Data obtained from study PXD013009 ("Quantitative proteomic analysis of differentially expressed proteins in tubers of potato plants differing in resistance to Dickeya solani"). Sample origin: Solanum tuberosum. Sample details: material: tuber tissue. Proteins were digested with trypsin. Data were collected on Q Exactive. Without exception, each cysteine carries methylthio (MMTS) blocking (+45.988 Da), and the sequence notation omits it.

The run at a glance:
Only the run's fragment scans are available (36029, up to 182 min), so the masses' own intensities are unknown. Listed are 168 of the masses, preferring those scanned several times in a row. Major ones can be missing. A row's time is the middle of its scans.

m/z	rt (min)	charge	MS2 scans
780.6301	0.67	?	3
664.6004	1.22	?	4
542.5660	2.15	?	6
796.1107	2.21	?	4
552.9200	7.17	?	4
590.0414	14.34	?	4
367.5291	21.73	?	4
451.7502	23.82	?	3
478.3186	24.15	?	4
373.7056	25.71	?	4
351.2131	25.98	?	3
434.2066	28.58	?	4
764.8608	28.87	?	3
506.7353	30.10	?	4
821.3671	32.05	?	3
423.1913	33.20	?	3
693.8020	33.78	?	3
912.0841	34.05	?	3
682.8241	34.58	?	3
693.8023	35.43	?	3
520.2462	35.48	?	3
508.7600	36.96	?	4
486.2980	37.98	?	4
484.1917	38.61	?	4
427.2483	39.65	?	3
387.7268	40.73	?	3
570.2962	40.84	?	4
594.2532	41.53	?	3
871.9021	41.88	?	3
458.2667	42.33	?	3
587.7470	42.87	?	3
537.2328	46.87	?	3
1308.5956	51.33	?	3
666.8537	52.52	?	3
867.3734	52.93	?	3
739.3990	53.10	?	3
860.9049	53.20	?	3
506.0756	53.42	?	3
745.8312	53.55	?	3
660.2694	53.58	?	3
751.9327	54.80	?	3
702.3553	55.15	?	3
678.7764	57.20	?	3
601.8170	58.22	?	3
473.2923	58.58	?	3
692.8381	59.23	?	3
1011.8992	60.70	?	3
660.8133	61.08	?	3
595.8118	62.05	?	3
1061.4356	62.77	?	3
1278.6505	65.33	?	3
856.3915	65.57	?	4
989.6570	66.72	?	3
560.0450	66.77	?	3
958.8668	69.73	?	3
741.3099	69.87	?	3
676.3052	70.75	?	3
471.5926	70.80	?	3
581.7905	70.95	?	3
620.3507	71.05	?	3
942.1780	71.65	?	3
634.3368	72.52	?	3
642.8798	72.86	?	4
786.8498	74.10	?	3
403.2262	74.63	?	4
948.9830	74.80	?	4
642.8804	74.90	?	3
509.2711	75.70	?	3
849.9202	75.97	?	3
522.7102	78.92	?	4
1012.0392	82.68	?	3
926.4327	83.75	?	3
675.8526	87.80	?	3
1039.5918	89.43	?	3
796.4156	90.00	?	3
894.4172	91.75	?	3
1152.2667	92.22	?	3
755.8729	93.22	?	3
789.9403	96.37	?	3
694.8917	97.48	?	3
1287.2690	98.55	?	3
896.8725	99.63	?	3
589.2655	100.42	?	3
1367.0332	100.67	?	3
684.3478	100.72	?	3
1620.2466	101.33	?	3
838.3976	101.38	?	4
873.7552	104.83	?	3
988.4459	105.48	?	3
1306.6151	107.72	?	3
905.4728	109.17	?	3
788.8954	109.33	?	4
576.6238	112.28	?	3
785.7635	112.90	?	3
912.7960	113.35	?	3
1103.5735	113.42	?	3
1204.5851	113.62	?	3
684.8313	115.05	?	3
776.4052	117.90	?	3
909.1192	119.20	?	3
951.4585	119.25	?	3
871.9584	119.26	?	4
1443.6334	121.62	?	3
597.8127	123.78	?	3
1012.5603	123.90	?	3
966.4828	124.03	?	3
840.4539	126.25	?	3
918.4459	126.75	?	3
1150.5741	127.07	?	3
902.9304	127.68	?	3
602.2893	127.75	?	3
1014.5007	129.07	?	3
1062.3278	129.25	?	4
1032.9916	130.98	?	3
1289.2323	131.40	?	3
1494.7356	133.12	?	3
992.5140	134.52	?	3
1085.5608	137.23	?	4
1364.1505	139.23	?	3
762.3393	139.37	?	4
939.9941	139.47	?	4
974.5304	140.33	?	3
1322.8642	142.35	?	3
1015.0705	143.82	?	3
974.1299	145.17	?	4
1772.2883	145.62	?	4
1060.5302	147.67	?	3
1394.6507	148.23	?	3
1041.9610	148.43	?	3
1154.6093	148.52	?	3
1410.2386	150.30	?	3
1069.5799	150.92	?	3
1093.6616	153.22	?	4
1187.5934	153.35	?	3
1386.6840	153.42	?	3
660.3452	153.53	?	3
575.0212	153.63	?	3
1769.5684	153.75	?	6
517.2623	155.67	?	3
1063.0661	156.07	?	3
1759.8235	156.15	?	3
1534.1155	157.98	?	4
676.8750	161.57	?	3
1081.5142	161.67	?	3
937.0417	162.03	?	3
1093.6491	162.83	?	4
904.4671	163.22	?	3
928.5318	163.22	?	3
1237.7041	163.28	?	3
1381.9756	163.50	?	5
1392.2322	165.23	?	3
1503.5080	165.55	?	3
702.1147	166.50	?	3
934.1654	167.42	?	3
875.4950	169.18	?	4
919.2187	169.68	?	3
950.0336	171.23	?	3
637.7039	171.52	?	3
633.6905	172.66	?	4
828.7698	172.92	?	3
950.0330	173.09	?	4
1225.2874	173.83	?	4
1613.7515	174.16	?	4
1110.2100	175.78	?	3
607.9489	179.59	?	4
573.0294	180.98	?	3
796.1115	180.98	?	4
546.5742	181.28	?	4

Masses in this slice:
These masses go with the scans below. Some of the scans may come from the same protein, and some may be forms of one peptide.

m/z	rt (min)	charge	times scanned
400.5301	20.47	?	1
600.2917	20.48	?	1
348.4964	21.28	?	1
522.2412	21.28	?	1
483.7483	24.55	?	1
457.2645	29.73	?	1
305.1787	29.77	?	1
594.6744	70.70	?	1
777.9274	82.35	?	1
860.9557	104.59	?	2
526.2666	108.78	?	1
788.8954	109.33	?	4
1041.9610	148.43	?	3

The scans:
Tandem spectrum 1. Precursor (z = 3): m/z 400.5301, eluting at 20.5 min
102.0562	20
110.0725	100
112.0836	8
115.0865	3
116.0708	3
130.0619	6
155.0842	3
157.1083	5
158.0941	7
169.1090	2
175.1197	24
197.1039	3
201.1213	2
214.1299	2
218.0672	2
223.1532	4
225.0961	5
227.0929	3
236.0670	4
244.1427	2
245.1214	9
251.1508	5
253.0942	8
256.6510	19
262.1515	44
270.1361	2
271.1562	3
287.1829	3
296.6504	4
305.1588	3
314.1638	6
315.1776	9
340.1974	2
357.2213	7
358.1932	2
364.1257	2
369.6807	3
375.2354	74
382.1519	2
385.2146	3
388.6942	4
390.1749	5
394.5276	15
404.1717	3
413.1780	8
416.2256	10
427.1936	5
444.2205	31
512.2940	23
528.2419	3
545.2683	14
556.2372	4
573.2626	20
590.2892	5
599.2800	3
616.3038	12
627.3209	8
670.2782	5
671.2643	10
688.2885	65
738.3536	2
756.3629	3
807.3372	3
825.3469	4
Marked peaks:
* 175.1197 = y1
* 262.1515 = y2
* 375.2354 = y3
* 512.2940 = y4
* 256.6510 = y4 2+
* 627.3209 = y5
* 314.1638 = y5 2+
* 756.3629 = y6
* 214.1299 = b2
* 315.1776 = b3
* 158.0941 = b3 2+
* 444.2205 = b4
* 573.2626 = b5
* 688.2885 = b6
* 825.3469 = b7
* 413.1780 = b7 2+
* 157.1083 = y1-H2O
* 244.1427 = y2-H2O
* 245.1214 = y2-NH3
* 357.2213 = y3-H2O
* 305.1588 = y5-H2O 2+
* 738.3536 = y6-H2O
* 369.6807 = y6-H2O 2+
* 197.1039 = b2-NH3
* 427.1936 = b4-NH3
* 556.2372 = b5-NH3
* 670.2782 = b6-H2O
* 671.2643 = b6-NH3
* 807.3372 = b7-H2O
* 404.1717 = b7-H2O 2+
* 287.1829 = a3
* 416.2256 = a4
* 545.2683 = a5
* 394.5276 = p-H2O 3+
* 201.1213 = internal LS
* 223.1532 = internal HL-CO
* 225.0961 = internal DH-CO
* 251.1508 = internal HL
* 253.0942 = internal DH
* 102.0562 = Imm-E
* 110.0725 = Imm-H
Sequence: RGTEEDHLSR
Est. probability: 99%
From: Annexin (KY290_022281, A0ABQ7V4Z9)

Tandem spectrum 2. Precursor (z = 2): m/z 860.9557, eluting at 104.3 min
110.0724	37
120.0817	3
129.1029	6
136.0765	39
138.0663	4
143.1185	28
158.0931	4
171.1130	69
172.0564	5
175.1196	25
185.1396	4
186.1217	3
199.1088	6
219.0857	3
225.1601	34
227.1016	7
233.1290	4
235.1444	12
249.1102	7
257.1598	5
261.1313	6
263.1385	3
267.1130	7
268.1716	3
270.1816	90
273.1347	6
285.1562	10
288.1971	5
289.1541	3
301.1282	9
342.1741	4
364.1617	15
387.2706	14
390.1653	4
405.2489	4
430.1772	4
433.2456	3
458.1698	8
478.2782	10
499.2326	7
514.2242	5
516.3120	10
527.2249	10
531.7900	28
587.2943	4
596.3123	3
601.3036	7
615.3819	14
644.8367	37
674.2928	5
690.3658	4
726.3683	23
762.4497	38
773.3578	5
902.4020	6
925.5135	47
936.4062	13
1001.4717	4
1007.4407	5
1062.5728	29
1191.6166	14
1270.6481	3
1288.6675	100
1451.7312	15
Marked peaks:
* 175.1196 = y1
* 387.2706 = y3
* 516.3120 = y4
* 615.3819 = y5
* 762.4497 = y6
* 925.5135 = y7
* 1062.5728 = y8
* 531.7900 = y8 2+
* 1191.6166 = y9
* 596.3123 = y9 2+
* 1288.6675 = y10
* 644.8367 = y10 2+
* 1451.7312 = y11
* 726.3683 = y11 2+
* 171.1130 = b2
* 270.1816 = b3
* 433.2456 = b4
* 158.0931 = y1-NH3
* 1270.6481 = y10-H2O
* 143.1185 = a2
* 405.2489 = a4
* 199.1088 = internal PE-CO
* 227.1016 = internal PE
* 235.1444 = internal VY-CO
* 263.1385 = internal VY
* 273.1347 = internal HY-CO
* 301.1282 = internal HY
* 364.1617 = internal PEH
* 390.1653 = internal YPE
* 527.2249 = internal YPEH
* 674.2928 = internal PEHYF
* 773.3578 = internal PEHYFV
* 110.0724 = Imm-H
* 120.0817 = Imm-F
* 136.0765 = Imm-Y
Sequence: GLVYPEHYFVEVLR
Est. probability: 99%
From: Annexin (KY290_022281, A0ABQ7V4Z9)

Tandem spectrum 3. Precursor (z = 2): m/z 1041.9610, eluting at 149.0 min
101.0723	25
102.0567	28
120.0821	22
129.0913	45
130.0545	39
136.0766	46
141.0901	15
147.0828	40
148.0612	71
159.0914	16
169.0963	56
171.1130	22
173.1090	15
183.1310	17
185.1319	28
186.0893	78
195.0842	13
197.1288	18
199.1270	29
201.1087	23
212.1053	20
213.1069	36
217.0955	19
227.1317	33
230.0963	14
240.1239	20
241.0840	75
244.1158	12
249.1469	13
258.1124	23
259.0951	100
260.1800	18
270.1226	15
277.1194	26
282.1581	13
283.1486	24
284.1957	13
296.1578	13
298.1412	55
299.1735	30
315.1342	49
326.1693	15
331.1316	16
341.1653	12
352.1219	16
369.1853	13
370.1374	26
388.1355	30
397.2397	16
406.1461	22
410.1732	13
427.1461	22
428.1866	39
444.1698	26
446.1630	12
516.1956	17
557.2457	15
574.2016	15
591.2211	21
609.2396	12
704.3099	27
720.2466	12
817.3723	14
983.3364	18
Marked peaks:
* 148.0612 = y1
* 406.1461 = y3
* 591.2211 = y5
* 704.3099 = y6
* 983.3364 = b9
* 259.0951 = y2-H2O
* 388.1355 = y3-H2O
* 516.1956 = y4-H2O
* 574.2016 = y5-NH3
* 720.2466 = b7-H2O
* 284.1957 = internal LVA
* 299.1735 = internal LGQ
* 444.1698 = internal GQEE
* 101.0723 = Imm-Q
* 136.0766 = Imm-Y
Sequence: DTGGDYENMLVALLGQEEE
Est. probability: 90%
From: Annexin (KY290_022281, A0ABQ7V4Z9)

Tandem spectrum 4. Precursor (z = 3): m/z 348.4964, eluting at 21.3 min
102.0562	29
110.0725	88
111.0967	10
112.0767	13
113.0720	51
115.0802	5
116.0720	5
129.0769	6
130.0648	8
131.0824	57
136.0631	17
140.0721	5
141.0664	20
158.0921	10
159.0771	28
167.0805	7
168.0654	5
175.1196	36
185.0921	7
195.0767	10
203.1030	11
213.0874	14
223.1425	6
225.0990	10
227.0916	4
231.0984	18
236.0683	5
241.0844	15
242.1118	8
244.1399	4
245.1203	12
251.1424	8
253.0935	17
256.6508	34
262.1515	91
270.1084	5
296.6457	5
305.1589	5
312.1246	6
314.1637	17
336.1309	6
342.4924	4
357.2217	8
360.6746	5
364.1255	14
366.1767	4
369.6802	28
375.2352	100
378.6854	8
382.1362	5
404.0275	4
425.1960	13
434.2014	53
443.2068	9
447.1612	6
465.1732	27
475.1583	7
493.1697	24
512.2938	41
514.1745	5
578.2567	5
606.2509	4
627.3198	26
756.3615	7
Compared with scan 1, this peptide measures about 156.10 Da lighter. Recurring here: that scan's y1, y2, y3, y4, y4 2+, y5, y5 2+ and y6. Moved by the same mass: that scan's b3 to 159.0771 (b2 here).
Marked peaks:
* 175.1196 = y1
* 262.1515 = y2
* 375.2352 = y3
* 512.2938 = y4
* 256.6508 = y4 2+
* 627.3198 = y5
* 314.1637 = y5 2+
* 756.3615 = y6
* 378.6854 = y6 2+
* 443.2068 = y7 2+
* 159.0771 = b2
* 158.0921 = y1-NH3
* 244.1399 = y2-H2O
* 357.2217 = y3-H2O
* 305.1589 = y5-H2O 2+
* 369.6802 = y6-H2O 2+
* 434.2014 = y7-H2O 2+
* 141.0664 = b2-H2O
* 270.1084 = b3-H2O
* 514.1745 = b5-H2O
* 131.0824 = a2
* 342.4924 = p-H2O 3+
* 203.1030 = internal TE-CO
* 213.0874 = internal TE-H2O
* 225.0990 = internal DH-CO
* 231.0984 = internal TE
* 253.0935 = internal DH
* 364.1255 = internal EDH-H2O
* 366.1767 = internal DHL
* 382.1362 = internal EDH
* 102.0562 = Imm-E
* 110.0725 = Imm-H
Sequence: GTEEDHLSR
Est. probability: 99%
From: Annexin (KY290_022281, A0ABQ7V4Z9)

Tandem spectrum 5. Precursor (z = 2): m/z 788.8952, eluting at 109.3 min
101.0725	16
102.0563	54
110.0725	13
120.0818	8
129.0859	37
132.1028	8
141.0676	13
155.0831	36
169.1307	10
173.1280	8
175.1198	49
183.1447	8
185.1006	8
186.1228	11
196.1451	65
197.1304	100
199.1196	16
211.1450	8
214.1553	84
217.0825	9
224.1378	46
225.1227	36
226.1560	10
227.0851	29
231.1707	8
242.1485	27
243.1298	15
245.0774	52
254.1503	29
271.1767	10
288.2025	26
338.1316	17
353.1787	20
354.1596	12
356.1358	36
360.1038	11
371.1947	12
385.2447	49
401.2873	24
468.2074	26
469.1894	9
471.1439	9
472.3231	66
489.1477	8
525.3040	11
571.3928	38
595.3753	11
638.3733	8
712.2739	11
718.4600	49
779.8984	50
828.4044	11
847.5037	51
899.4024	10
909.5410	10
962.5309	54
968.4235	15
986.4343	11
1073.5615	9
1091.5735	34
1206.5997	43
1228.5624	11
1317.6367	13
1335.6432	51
Marked peaks:
* 175.1198 = y1
* 288.2025 = y2
* 401.2873 = y3
* 472.3231 = y4
* 571.3928 = y5
* 718.4600 = y6
* 847.5037 = y7
* 962.5309 = y8
* 1091.5735 = y9
* 1206.5997 = y10
* 1335.6432 = y11
* 242.1485 = b2
* 371.1947 = b3
* 271.1767 = y2-NH3
* 1073.5615 = y9-H2O
* 1317.6367 = y11-H2O
* 224.1378 = b2-H2O
* 225.1227 = b2-NH3
* 353.1787 = b3-H2O
* 468.2074 = b4-H2O
* 469.1894 = b4-NH3
* 712.2739 = b6-H2O
* 101.0725 = a1
* 214.1553 = a2
* 779.8984 = p-H2O 2+
* 217.0825 = internal ED-CO
* 245.0774 = internal ED
* 360.1038 = internal DED
* 489.1477 = internal EDED
* 102.0563 = Imm-E
* 120.0818 = Imm-F
Sequence: QLEDEDEFVALLR
Est. probability: 99%
From: Annexin (KY290_022281, A0ABQ7V4Z9)

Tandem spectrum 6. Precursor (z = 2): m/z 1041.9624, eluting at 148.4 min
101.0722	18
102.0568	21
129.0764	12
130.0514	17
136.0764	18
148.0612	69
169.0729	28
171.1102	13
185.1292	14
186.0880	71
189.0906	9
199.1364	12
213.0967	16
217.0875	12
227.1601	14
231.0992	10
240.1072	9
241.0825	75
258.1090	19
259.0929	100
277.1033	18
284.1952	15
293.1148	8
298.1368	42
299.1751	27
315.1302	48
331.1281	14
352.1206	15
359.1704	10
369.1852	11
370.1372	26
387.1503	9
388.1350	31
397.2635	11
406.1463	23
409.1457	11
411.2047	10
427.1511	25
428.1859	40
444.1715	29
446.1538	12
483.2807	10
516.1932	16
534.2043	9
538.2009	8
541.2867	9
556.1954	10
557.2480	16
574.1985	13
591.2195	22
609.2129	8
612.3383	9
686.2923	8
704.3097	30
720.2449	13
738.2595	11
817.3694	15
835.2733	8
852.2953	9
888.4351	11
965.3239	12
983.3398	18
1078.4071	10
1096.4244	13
Same precursor as scan 3. Recurring here: that scan's b9, y1, y3, y5 and y6.
Marked peaks:
* 148.0612 = y1
* 277.1033 = y2
* 406.1463 = y3
* 534.2043 = y4
* 591.2195 = y5
* 704.3097 = y6
* 888.4351 = y8
* 331.1281 = b4
* 446.1538 = b5
* 609.2129 = b6
* 738.2595 = b7
* 852.2953 = b8
* 983.3398 = b9
* 1096.4244 = b10
* 130.0514 = y1-H2O
* 259.0929 = y2-H2O
* 388.1350 = y3-H2O
* 516.1932 = y4-H2O
* 574.1985 = y5-NH3
* 686.2923 = y6-H2O
* 720.2449 = b7-H2O
* 835.2733 = b8-NH3
* 965.3239 = b9-H2O
* 1078.4071 = b10-H2O
* 189.0906 = a2
* 185.1292 = internal AL
* 186.0880 = internal GQ
* 258.1090 = internal QE
* 284.1952 = internal LVA
* 293.1148 = internal YE
* 315.1302 = internal GQE
* 387.1503 = internal QEE
* 444.1715 = internal GQEE
* 538.2009 = internal YENM
* 101.0722 = Imm-Q
* 136.0764 = Imm-Y
Sequence: DTGGDYENMLVALLGQEEE
Est. probability: 99%
From: Annexin (KY290_022281, A0ABQ7V4Z9)

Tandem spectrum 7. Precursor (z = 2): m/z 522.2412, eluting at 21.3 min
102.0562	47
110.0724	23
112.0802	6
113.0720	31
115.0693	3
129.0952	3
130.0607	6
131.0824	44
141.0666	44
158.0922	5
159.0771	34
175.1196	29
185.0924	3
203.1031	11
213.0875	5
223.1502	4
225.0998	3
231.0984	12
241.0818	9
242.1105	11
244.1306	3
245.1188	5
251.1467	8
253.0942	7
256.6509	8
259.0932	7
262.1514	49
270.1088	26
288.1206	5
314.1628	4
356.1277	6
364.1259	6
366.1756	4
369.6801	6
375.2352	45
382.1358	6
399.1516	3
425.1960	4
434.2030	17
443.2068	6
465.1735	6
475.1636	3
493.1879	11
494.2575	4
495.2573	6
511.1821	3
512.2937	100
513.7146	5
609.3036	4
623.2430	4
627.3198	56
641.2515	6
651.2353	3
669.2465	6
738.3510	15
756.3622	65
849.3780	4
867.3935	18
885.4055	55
Same neutral mass as scan 4, at another charge and at about the same time. Shared peaks include scan 4's y2, y3, y4, y4 2+, y5, y5 2+, y6 and y7 2+.
Marked peaks:
* 175.1196 = y1
* 262.1514 = y2
* 375.2352 = y3
* 512.2937 = y4
* 256.6509 = y4 2+
* 627.3198 = y5
* 314.1628 = y5 2+
* 756.3622 = y6
* 885.4055 = y7
* 443.2068 = y7 2+
* 159.0771 = b2
* 288.1206 = b3
* 669.2465 = b6
* 158.0922 = y1-NH3
* 609.3036 = y5-H2O
* 738.3510 = y6-H2O
* 369.6801 = y6-H2O 2+
* 867.3935 = y7-H2O
* 434.2030 = y7-H2O 2+
* 141.0666 = b2-H2O
* 270.1088 = b3-H2O
* 399.1516 = b4-H2O
* 651.2353 = b6-H2O
* 131.0824 = a2
* 641.2515 = a6
* 203.1031 = internal TE-CO
* 213.0875 = internal TE-H2O
* 225.0998 = internal DH-CO
* 231.0984 = internal TE
* 241.0818 = internal EE-H2O
* 253.0942 = internal DH
* 259.0932 = internal EE
* 364.1259 = internal EDH-H2O
* 366.1756 = internal DHL
* 382.1358 = internal EDH
* 475.1636 = internal TEED
* 511.1821 = internal EEDH
* 102.0562 = Imm-E
* 110.0724 = Imm-H
Sequence: GTEEDHLSR
Est. probability: 99%
From: Annexin (KY290_022281, A0ABQ7V4Z9)

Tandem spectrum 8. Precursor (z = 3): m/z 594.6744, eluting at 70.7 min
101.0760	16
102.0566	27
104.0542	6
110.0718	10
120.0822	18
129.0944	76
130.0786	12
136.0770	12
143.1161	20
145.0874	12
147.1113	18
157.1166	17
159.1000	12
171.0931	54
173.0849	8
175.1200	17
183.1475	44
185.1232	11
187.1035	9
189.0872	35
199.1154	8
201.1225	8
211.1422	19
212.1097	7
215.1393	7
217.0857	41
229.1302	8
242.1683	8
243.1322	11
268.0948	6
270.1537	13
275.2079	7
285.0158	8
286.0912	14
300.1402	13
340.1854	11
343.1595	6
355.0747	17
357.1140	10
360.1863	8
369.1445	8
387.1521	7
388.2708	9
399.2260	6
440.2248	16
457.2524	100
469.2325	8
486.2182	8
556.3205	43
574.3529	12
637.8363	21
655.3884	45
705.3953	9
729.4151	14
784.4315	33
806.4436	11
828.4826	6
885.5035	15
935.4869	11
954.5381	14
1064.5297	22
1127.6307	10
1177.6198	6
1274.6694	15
Marked peaks:
* 175.1200 = y1
* 457.2524 = y4
* 229.1302 = y4 2+
* 556.3205 = y5
* 655.3884 = y6
* 784.4315 = y7
* 954.5381 = y9
* 729.4151 = b7
* 828.4826 = b8
* 885.5035 = b9
* 1127.6307 = b11
* 440.2248 = y4-NH3
* 270.1537 = y5-NH3 2+
* 211.1422 = b2-NH3
* 340.1854 = b3-NH3
* 399.2260 = internal VGLE
* 102.0566 = Imm-E
Sequence: VKETTGIVGLEVVPNAR
Est. probability: 99%
From: NADH dehydrogenase [ubiquinone] 1 alpha subcomplex subunit 5, mitochondrial (KY290_028011, A0ABQ7UID3)
Likely interfering peptide: TDTSVPIEETMGELKK, 3+, precursor 593.30. Ions: y1 147.1113, y2 275.2079, y5 574.3529, y6 705.3953, y7 806.4436, y8 935.4869, y9 1064.5297, y10 1177.6198, y11 1274.6694

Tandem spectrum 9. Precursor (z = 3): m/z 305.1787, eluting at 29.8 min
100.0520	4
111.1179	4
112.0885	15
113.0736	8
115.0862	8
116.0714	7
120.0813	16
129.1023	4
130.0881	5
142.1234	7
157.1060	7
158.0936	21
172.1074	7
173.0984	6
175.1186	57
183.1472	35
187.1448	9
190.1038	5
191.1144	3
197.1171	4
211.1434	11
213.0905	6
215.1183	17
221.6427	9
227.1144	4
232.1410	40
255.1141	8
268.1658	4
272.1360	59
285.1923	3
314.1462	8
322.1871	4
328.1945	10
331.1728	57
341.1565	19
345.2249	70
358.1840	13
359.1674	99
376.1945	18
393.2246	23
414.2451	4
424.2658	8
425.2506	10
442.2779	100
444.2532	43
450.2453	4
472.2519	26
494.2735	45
Marked peaks:
* 175.1186 = y1
* 232.1410 = y2
* 345.2249 = y3
* 442.2779 = y4
* 221.6427 = y4 2+
* 272.1360 = b2
* 359.1674 = b3
* 472.2519 = b4
* 158.0936 = y1-NH3
* 328.1945 = y3-NH3
* 424.2658 = y4-H2O
* 425.2506 = y4-NH3
* 341.1565 = b3-H2O
* 331.1728 = a3
* 211.1434 = internal IP
* 268.1658 = internal PLG
* 112.0885 = Imm-R-NH3
Sequence: RDSIPLGR
Est. probability: 99%
From: Annexin (KY290_022281, A0ABQ7V4Z9)

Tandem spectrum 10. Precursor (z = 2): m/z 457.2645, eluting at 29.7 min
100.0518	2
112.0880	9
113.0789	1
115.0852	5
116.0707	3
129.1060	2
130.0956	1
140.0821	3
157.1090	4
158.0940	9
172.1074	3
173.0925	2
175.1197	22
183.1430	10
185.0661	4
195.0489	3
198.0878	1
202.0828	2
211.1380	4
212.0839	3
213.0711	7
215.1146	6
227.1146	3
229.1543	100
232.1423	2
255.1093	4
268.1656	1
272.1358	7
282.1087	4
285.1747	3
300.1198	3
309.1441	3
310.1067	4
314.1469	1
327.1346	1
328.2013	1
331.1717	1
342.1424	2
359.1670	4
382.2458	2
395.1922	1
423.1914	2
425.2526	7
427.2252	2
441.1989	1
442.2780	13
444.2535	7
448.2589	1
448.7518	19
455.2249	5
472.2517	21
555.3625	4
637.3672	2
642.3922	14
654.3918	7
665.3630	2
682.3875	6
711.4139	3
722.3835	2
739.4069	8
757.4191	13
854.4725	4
The same neutral mass as scan 9, at another charge and at about the same time. The peaks in common include scan 9's b2, b3, b4, y1, y2 and y4.
Marked peaks:
* 175.1197 = y1
* 232.1423 = y2
* 442.2780 = y4
* 555.3625 = y5
* 642.3922 = y6
* 757.4191 = y7
* 272.1358 = b2
* 359.1670 = b3
* 472.2517 = b4
* 682.3875 = b6
* 739.4069 = b7
* 157.1090 = y1-H2O
* 158.0940 = y1-NH3
* 215.1146 = y2-NH3
* 328.2013 = y3-NH3
* 425.2526 = y4-NH3
* 255.1093 = b2-NH3
* 342.1424 = b3-NH3
* 455.2249 = b4-NH3
* 665.3630 = b6-NH3
* 722.3835 = b7-NH3
* 331.1717 = a3
* 444.2535 = a4
* 654.3918 = a6
* 711.4139 = a7
* 448.2589 = p-H2O 2+
* 448.7518 = p-NH3 2+
* 268.1656 = internal PLG
* 112.0880 = Imm-R-NH3
Sequence: RDSIPLGR
Est. probability: 99%
From: Annexin (KY290_022281, A0ABQ7V4Z9)

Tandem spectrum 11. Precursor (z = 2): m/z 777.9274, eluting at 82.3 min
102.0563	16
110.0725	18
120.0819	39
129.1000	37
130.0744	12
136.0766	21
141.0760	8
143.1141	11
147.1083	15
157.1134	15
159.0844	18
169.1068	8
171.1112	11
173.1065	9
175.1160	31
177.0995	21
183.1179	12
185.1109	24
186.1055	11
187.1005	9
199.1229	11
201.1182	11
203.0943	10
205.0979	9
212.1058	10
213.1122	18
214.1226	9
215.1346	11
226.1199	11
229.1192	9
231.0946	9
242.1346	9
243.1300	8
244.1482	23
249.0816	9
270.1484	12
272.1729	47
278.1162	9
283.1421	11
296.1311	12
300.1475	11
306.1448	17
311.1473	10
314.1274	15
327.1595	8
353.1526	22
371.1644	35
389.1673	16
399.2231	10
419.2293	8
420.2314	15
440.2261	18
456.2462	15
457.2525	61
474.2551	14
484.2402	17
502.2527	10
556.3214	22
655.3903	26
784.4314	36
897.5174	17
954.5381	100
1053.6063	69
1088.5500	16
Compared with scan 8, this peptide measures about 227.16 Da lighter. The peaks in common include scan 8's y4, y5, y6, y7 and y9. Moved by the same mass: scan 8's b7 to 502.2527 (b5 here).
Marked peaks:
* 457.2525 = y4
* 556.3214 = y5
* 655.3903 = y6
* 784.4314 = y7
* 897.5174 = y8
* 954.5381 = y9
* 1053.6063 = y10
* 231.0946 = b2
* 389.1673 = b4
* 502.2527 = b5
* 440.2261 = y4-NH3
* 484.2402 = b5-H2O
* 102.0563 = a1
* 474.2551 = a5
* 283.1421 = internal PNA
* 399.2231 = internal VGLE
Sequence: ETTGIVGLEVVPNAR
Est. probability: 99%
From: NADH dehydrogenase [ubiquinone] 1 alpha subcomplex subunit 5, mitochondrial (KY290_028011, A0ABQ7UID3)

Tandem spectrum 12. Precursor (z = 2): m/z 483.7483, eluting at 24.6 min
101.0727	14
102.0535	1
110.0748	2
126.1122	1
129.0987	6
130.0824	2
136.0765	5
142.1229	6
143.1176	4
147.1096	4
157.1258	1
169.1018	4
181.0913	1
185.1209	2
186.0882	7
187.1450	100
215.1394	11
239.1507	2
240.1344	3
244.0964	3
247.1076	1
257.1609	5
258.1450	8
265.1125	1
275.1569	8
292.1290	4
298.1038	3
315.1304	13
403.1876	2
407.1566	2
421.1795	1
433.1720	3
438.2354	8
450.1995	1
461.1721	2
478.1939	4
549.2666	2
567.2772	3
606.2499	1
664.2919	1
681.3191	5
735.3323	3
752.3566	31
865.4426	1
Marked peaks:
* 438.2354 = y3
* 567.2772 = y4
* 681.3191 = y5
* 752.3566 = y6
* 865.4426 = y7
* 215.1394 = b2
* 257.1609 = y2-H2O
* 258.1450 = y2-NH3
* 549.2666 = y4-H2O
* 664.2919 = y5-NH3
* 735.3323 = y6-NH3
* 187.1450 = a2
* 186.0882 = internal AN
* 292.1290 = internal YQ
* 315.1304 = internal ANE
* 407.1566 = internal NEY
* 478.1939 = internal ANEY
* 102.0535 = Imm-E
* 136.0765 = Imm-Y
Sequence: TIANEYQK
Est. probability: 99%
From: Annexin (KY290_022281, A0ABQ7V4Z9)

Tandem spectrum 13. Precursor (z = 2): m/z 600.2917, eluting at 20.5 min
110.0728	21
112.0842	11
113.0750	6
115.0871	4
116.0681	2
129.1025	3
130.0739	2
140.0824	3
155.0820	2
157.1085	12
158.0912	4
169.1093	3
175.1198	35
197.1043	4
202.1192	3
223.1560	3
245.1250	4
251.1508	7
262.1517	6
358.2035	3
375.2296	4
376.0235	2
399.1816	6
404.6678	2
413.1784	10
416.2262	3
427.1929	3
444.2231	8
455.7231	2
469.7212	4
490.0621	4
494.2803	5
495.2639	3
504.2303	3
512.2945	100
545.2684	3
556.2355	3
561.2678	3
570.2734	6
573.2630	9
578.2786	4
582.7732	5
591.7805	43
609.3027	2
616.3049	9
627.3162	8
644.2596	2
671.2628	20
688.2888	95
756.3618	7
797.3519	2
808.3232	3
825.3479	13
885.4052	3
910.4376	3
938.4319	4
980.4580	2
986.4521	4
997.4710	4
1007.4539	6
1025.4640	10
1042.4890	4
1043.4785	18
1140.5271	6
Same neutral mass as scan 1, in a different charge state and at about the same time. Recurring here: scan 1's b7, b7 2+, y1, y2, y3, y4, y5 and y6.
Marked peaks:
* 175.1198 = y1
* 262.1517 = y2
* 375.2296 = y3
* 512.2945 = y4
* 627.3162 = y5
* 756.3618 = y6
* 885.4052 = y7
* 986.4521 = y8
* 1043.4785 = y9
* 444.2231 = b4
* 573.2630 = b5
* 688.2888 = b6
* 825.3479 = b7
* 413.1784 = b7 2+
* 938.4319 = b8
* 469.7212 = b8 2+
* 1025.4640 = b9
* 157.1085 = y1-H2O
* 158.0912 = y1-NH3
* 245.1250 = y2-NH3
* 358.2035 = y3-NH3
* 494.2803 = y4-H2O
* 495.2639 = y4-NH3
* 609.3027 = y5-H2O
* 197.1043 = b2-NH3
* 427.1929 = b4-NH3
* 556.2355 = b5-NH3
* 671.2628 = b6-NH3
* 808.3232 = b7-NH3
* 404.6678 = b7-NH3 2+
* 1007.4539 = b9-H2O
* 504.2303 = b9-H2O 2+
* 416.2262 = a4
* 545.2684 = a5
* 797.3519 = a7
* 910.4376 = a8
* 997.4710 = a9
* 591.7805 = p-NH3 2+
* 223.1560 = internal HL-CO
* 251.1508 = internal HL
* 110.0728 = Imm-H
Sequence: RGTEEDHLSR
Est. probability: 99%
From: Annexin (KY290_022281, A0ABQ7V4Z9)

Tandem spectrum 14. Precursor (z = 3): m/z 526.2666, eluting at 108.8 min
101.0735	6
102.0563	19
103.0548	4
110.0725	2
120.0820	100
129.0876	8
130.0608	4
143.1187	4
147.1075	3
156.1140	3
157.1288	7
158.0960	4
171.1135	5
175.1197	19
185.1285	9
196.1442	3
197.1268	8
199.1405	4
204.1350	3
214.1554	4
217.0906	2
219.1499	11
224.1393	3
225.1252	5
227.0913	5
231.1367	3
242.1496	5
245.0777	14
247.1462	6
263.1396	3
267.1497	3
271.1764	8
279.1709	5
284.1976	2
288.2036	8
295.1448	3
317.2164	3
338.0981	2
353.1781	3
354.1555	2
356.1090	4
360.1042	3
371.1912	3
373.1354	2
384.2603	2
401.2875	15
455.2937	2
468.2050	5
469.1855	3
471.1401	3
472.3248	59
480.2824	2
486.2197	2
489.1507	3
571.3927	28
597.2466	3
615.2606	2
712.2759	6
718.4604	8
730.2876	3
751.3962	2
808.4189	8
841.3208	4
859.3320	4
Same neutral mass as scan 5, in a different charge state and at about the same time. Shared peaks include that scan's b2, b3, y1, y2, y3, y4, y5 and y6.
Marked peaks:
* 175.1197 = y1
* 288.2036 = y2
* 401.2875 = y3
* 472.3248 = y4
* 571.3927 = y5
* 718.4604 = y6
* 242.1496 = b2
* 371.1912 = b3
* 486.2197 = b4
* 615.2606 = b5
* 730.2876 = b6
* 859.3320 = b7
* 271.1764 = y2-NH3
* 384.2603 = y3-NH3
* 455.2937 = y4-NH3
* 224.1393 = b2-H2O
* 225.1252 = b2-NH3
* 353.1781 = b3-H2O
* 468.2050 = b4-H2O
* 597.2466 = b5-H2O
* 712.2759 = b6-H2O
* 841.3208 = b7-H2O
* 214.1554 = a2
* 143.1187 = internal VA-CO
* 171.1135 = internal VA
* 185.1285 = internal AL
* 219.1499 = internal FV-CO
* 245.0777 = internal ED
* 247.1462 = internal FV
* 284.1976 = internal VAL
* 360.1042 = internal DED
* 102.0563 = Imm-E
* 120.0820 = Imm-F
Sequence: QLEDEDEFVALLR
Est. probability: 99%
From: Annexin (KY290_022281, A0ABQ7V4Z9)

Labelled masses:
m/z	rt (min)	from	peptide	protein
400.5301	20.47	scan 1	RGTEEDHLSR	Annexin (A0ABQ7V4Z9)
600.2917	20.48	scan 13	RGTEEDHLSR	Annexin (A0ABQ7V4Z9)
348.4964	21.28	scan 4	GTEEDHLSR	Annexin (A0ABQ7V4Z9)
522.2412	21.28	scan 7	GTEEDHLSR	Annexin (A0ABQ7V4Z9)
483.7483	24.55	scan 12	TIANEYQK	Annexin (A0ABQ7V4Z9)
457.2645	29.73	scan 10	RDSIPLGR	Annexin (A0ABQ7V4Z9)
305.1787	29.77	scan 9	RDSIPLGR	Annexin (A0ABQ7V4Z9)
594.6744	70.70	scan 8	VKETTGIVGLEVVPNAR	NADH dehydrogenase [ubiquinone] 1 alpha subcomplex subunit 5, mitochondrial (A0ABQ7UID3)
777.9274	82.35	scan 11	ETTGIVGLEVVPNAR	NADH dehydrogenase [ubiquinone] 1 alpha subcomplex subunit 5, mitochondrial (A0ABQ7UID3)
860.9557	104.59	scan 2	GLVYPEHYFVEVLR	Annexin (A0ABQ7V4Z9)
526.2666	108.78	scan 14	QLEDEDEFVALLR	Annexin (A0ABQ7V4Z9)
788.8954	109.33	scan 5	QLEDEDEFVALLR	Annexin (A0ABQ7V4Z9)
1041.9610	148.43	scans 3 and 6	DTGGDYENMLVALLGQEEE	Annexin (A0ABQ7V4Z9)

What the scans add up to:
- Scans 1, 2, 3, 4, 5, 6, 7, 9, 10, 12, 13 and 14: 7 peptides of Annexin (KY290_022281, A0ABQ7V4Z9). These scans cover residues 219-231, 236-249, 255-264, 276-291 and 296-314 of its 314 residues.
- Scans 8 and 11: 2 peptides of NADH dehydrogenase [ubiquinone] 1 alpha subcomplex subunit 5, mitochondrial (KY290_028011, A0ABQ7UID3). These scans cover residues 16-32 of its 175 residues.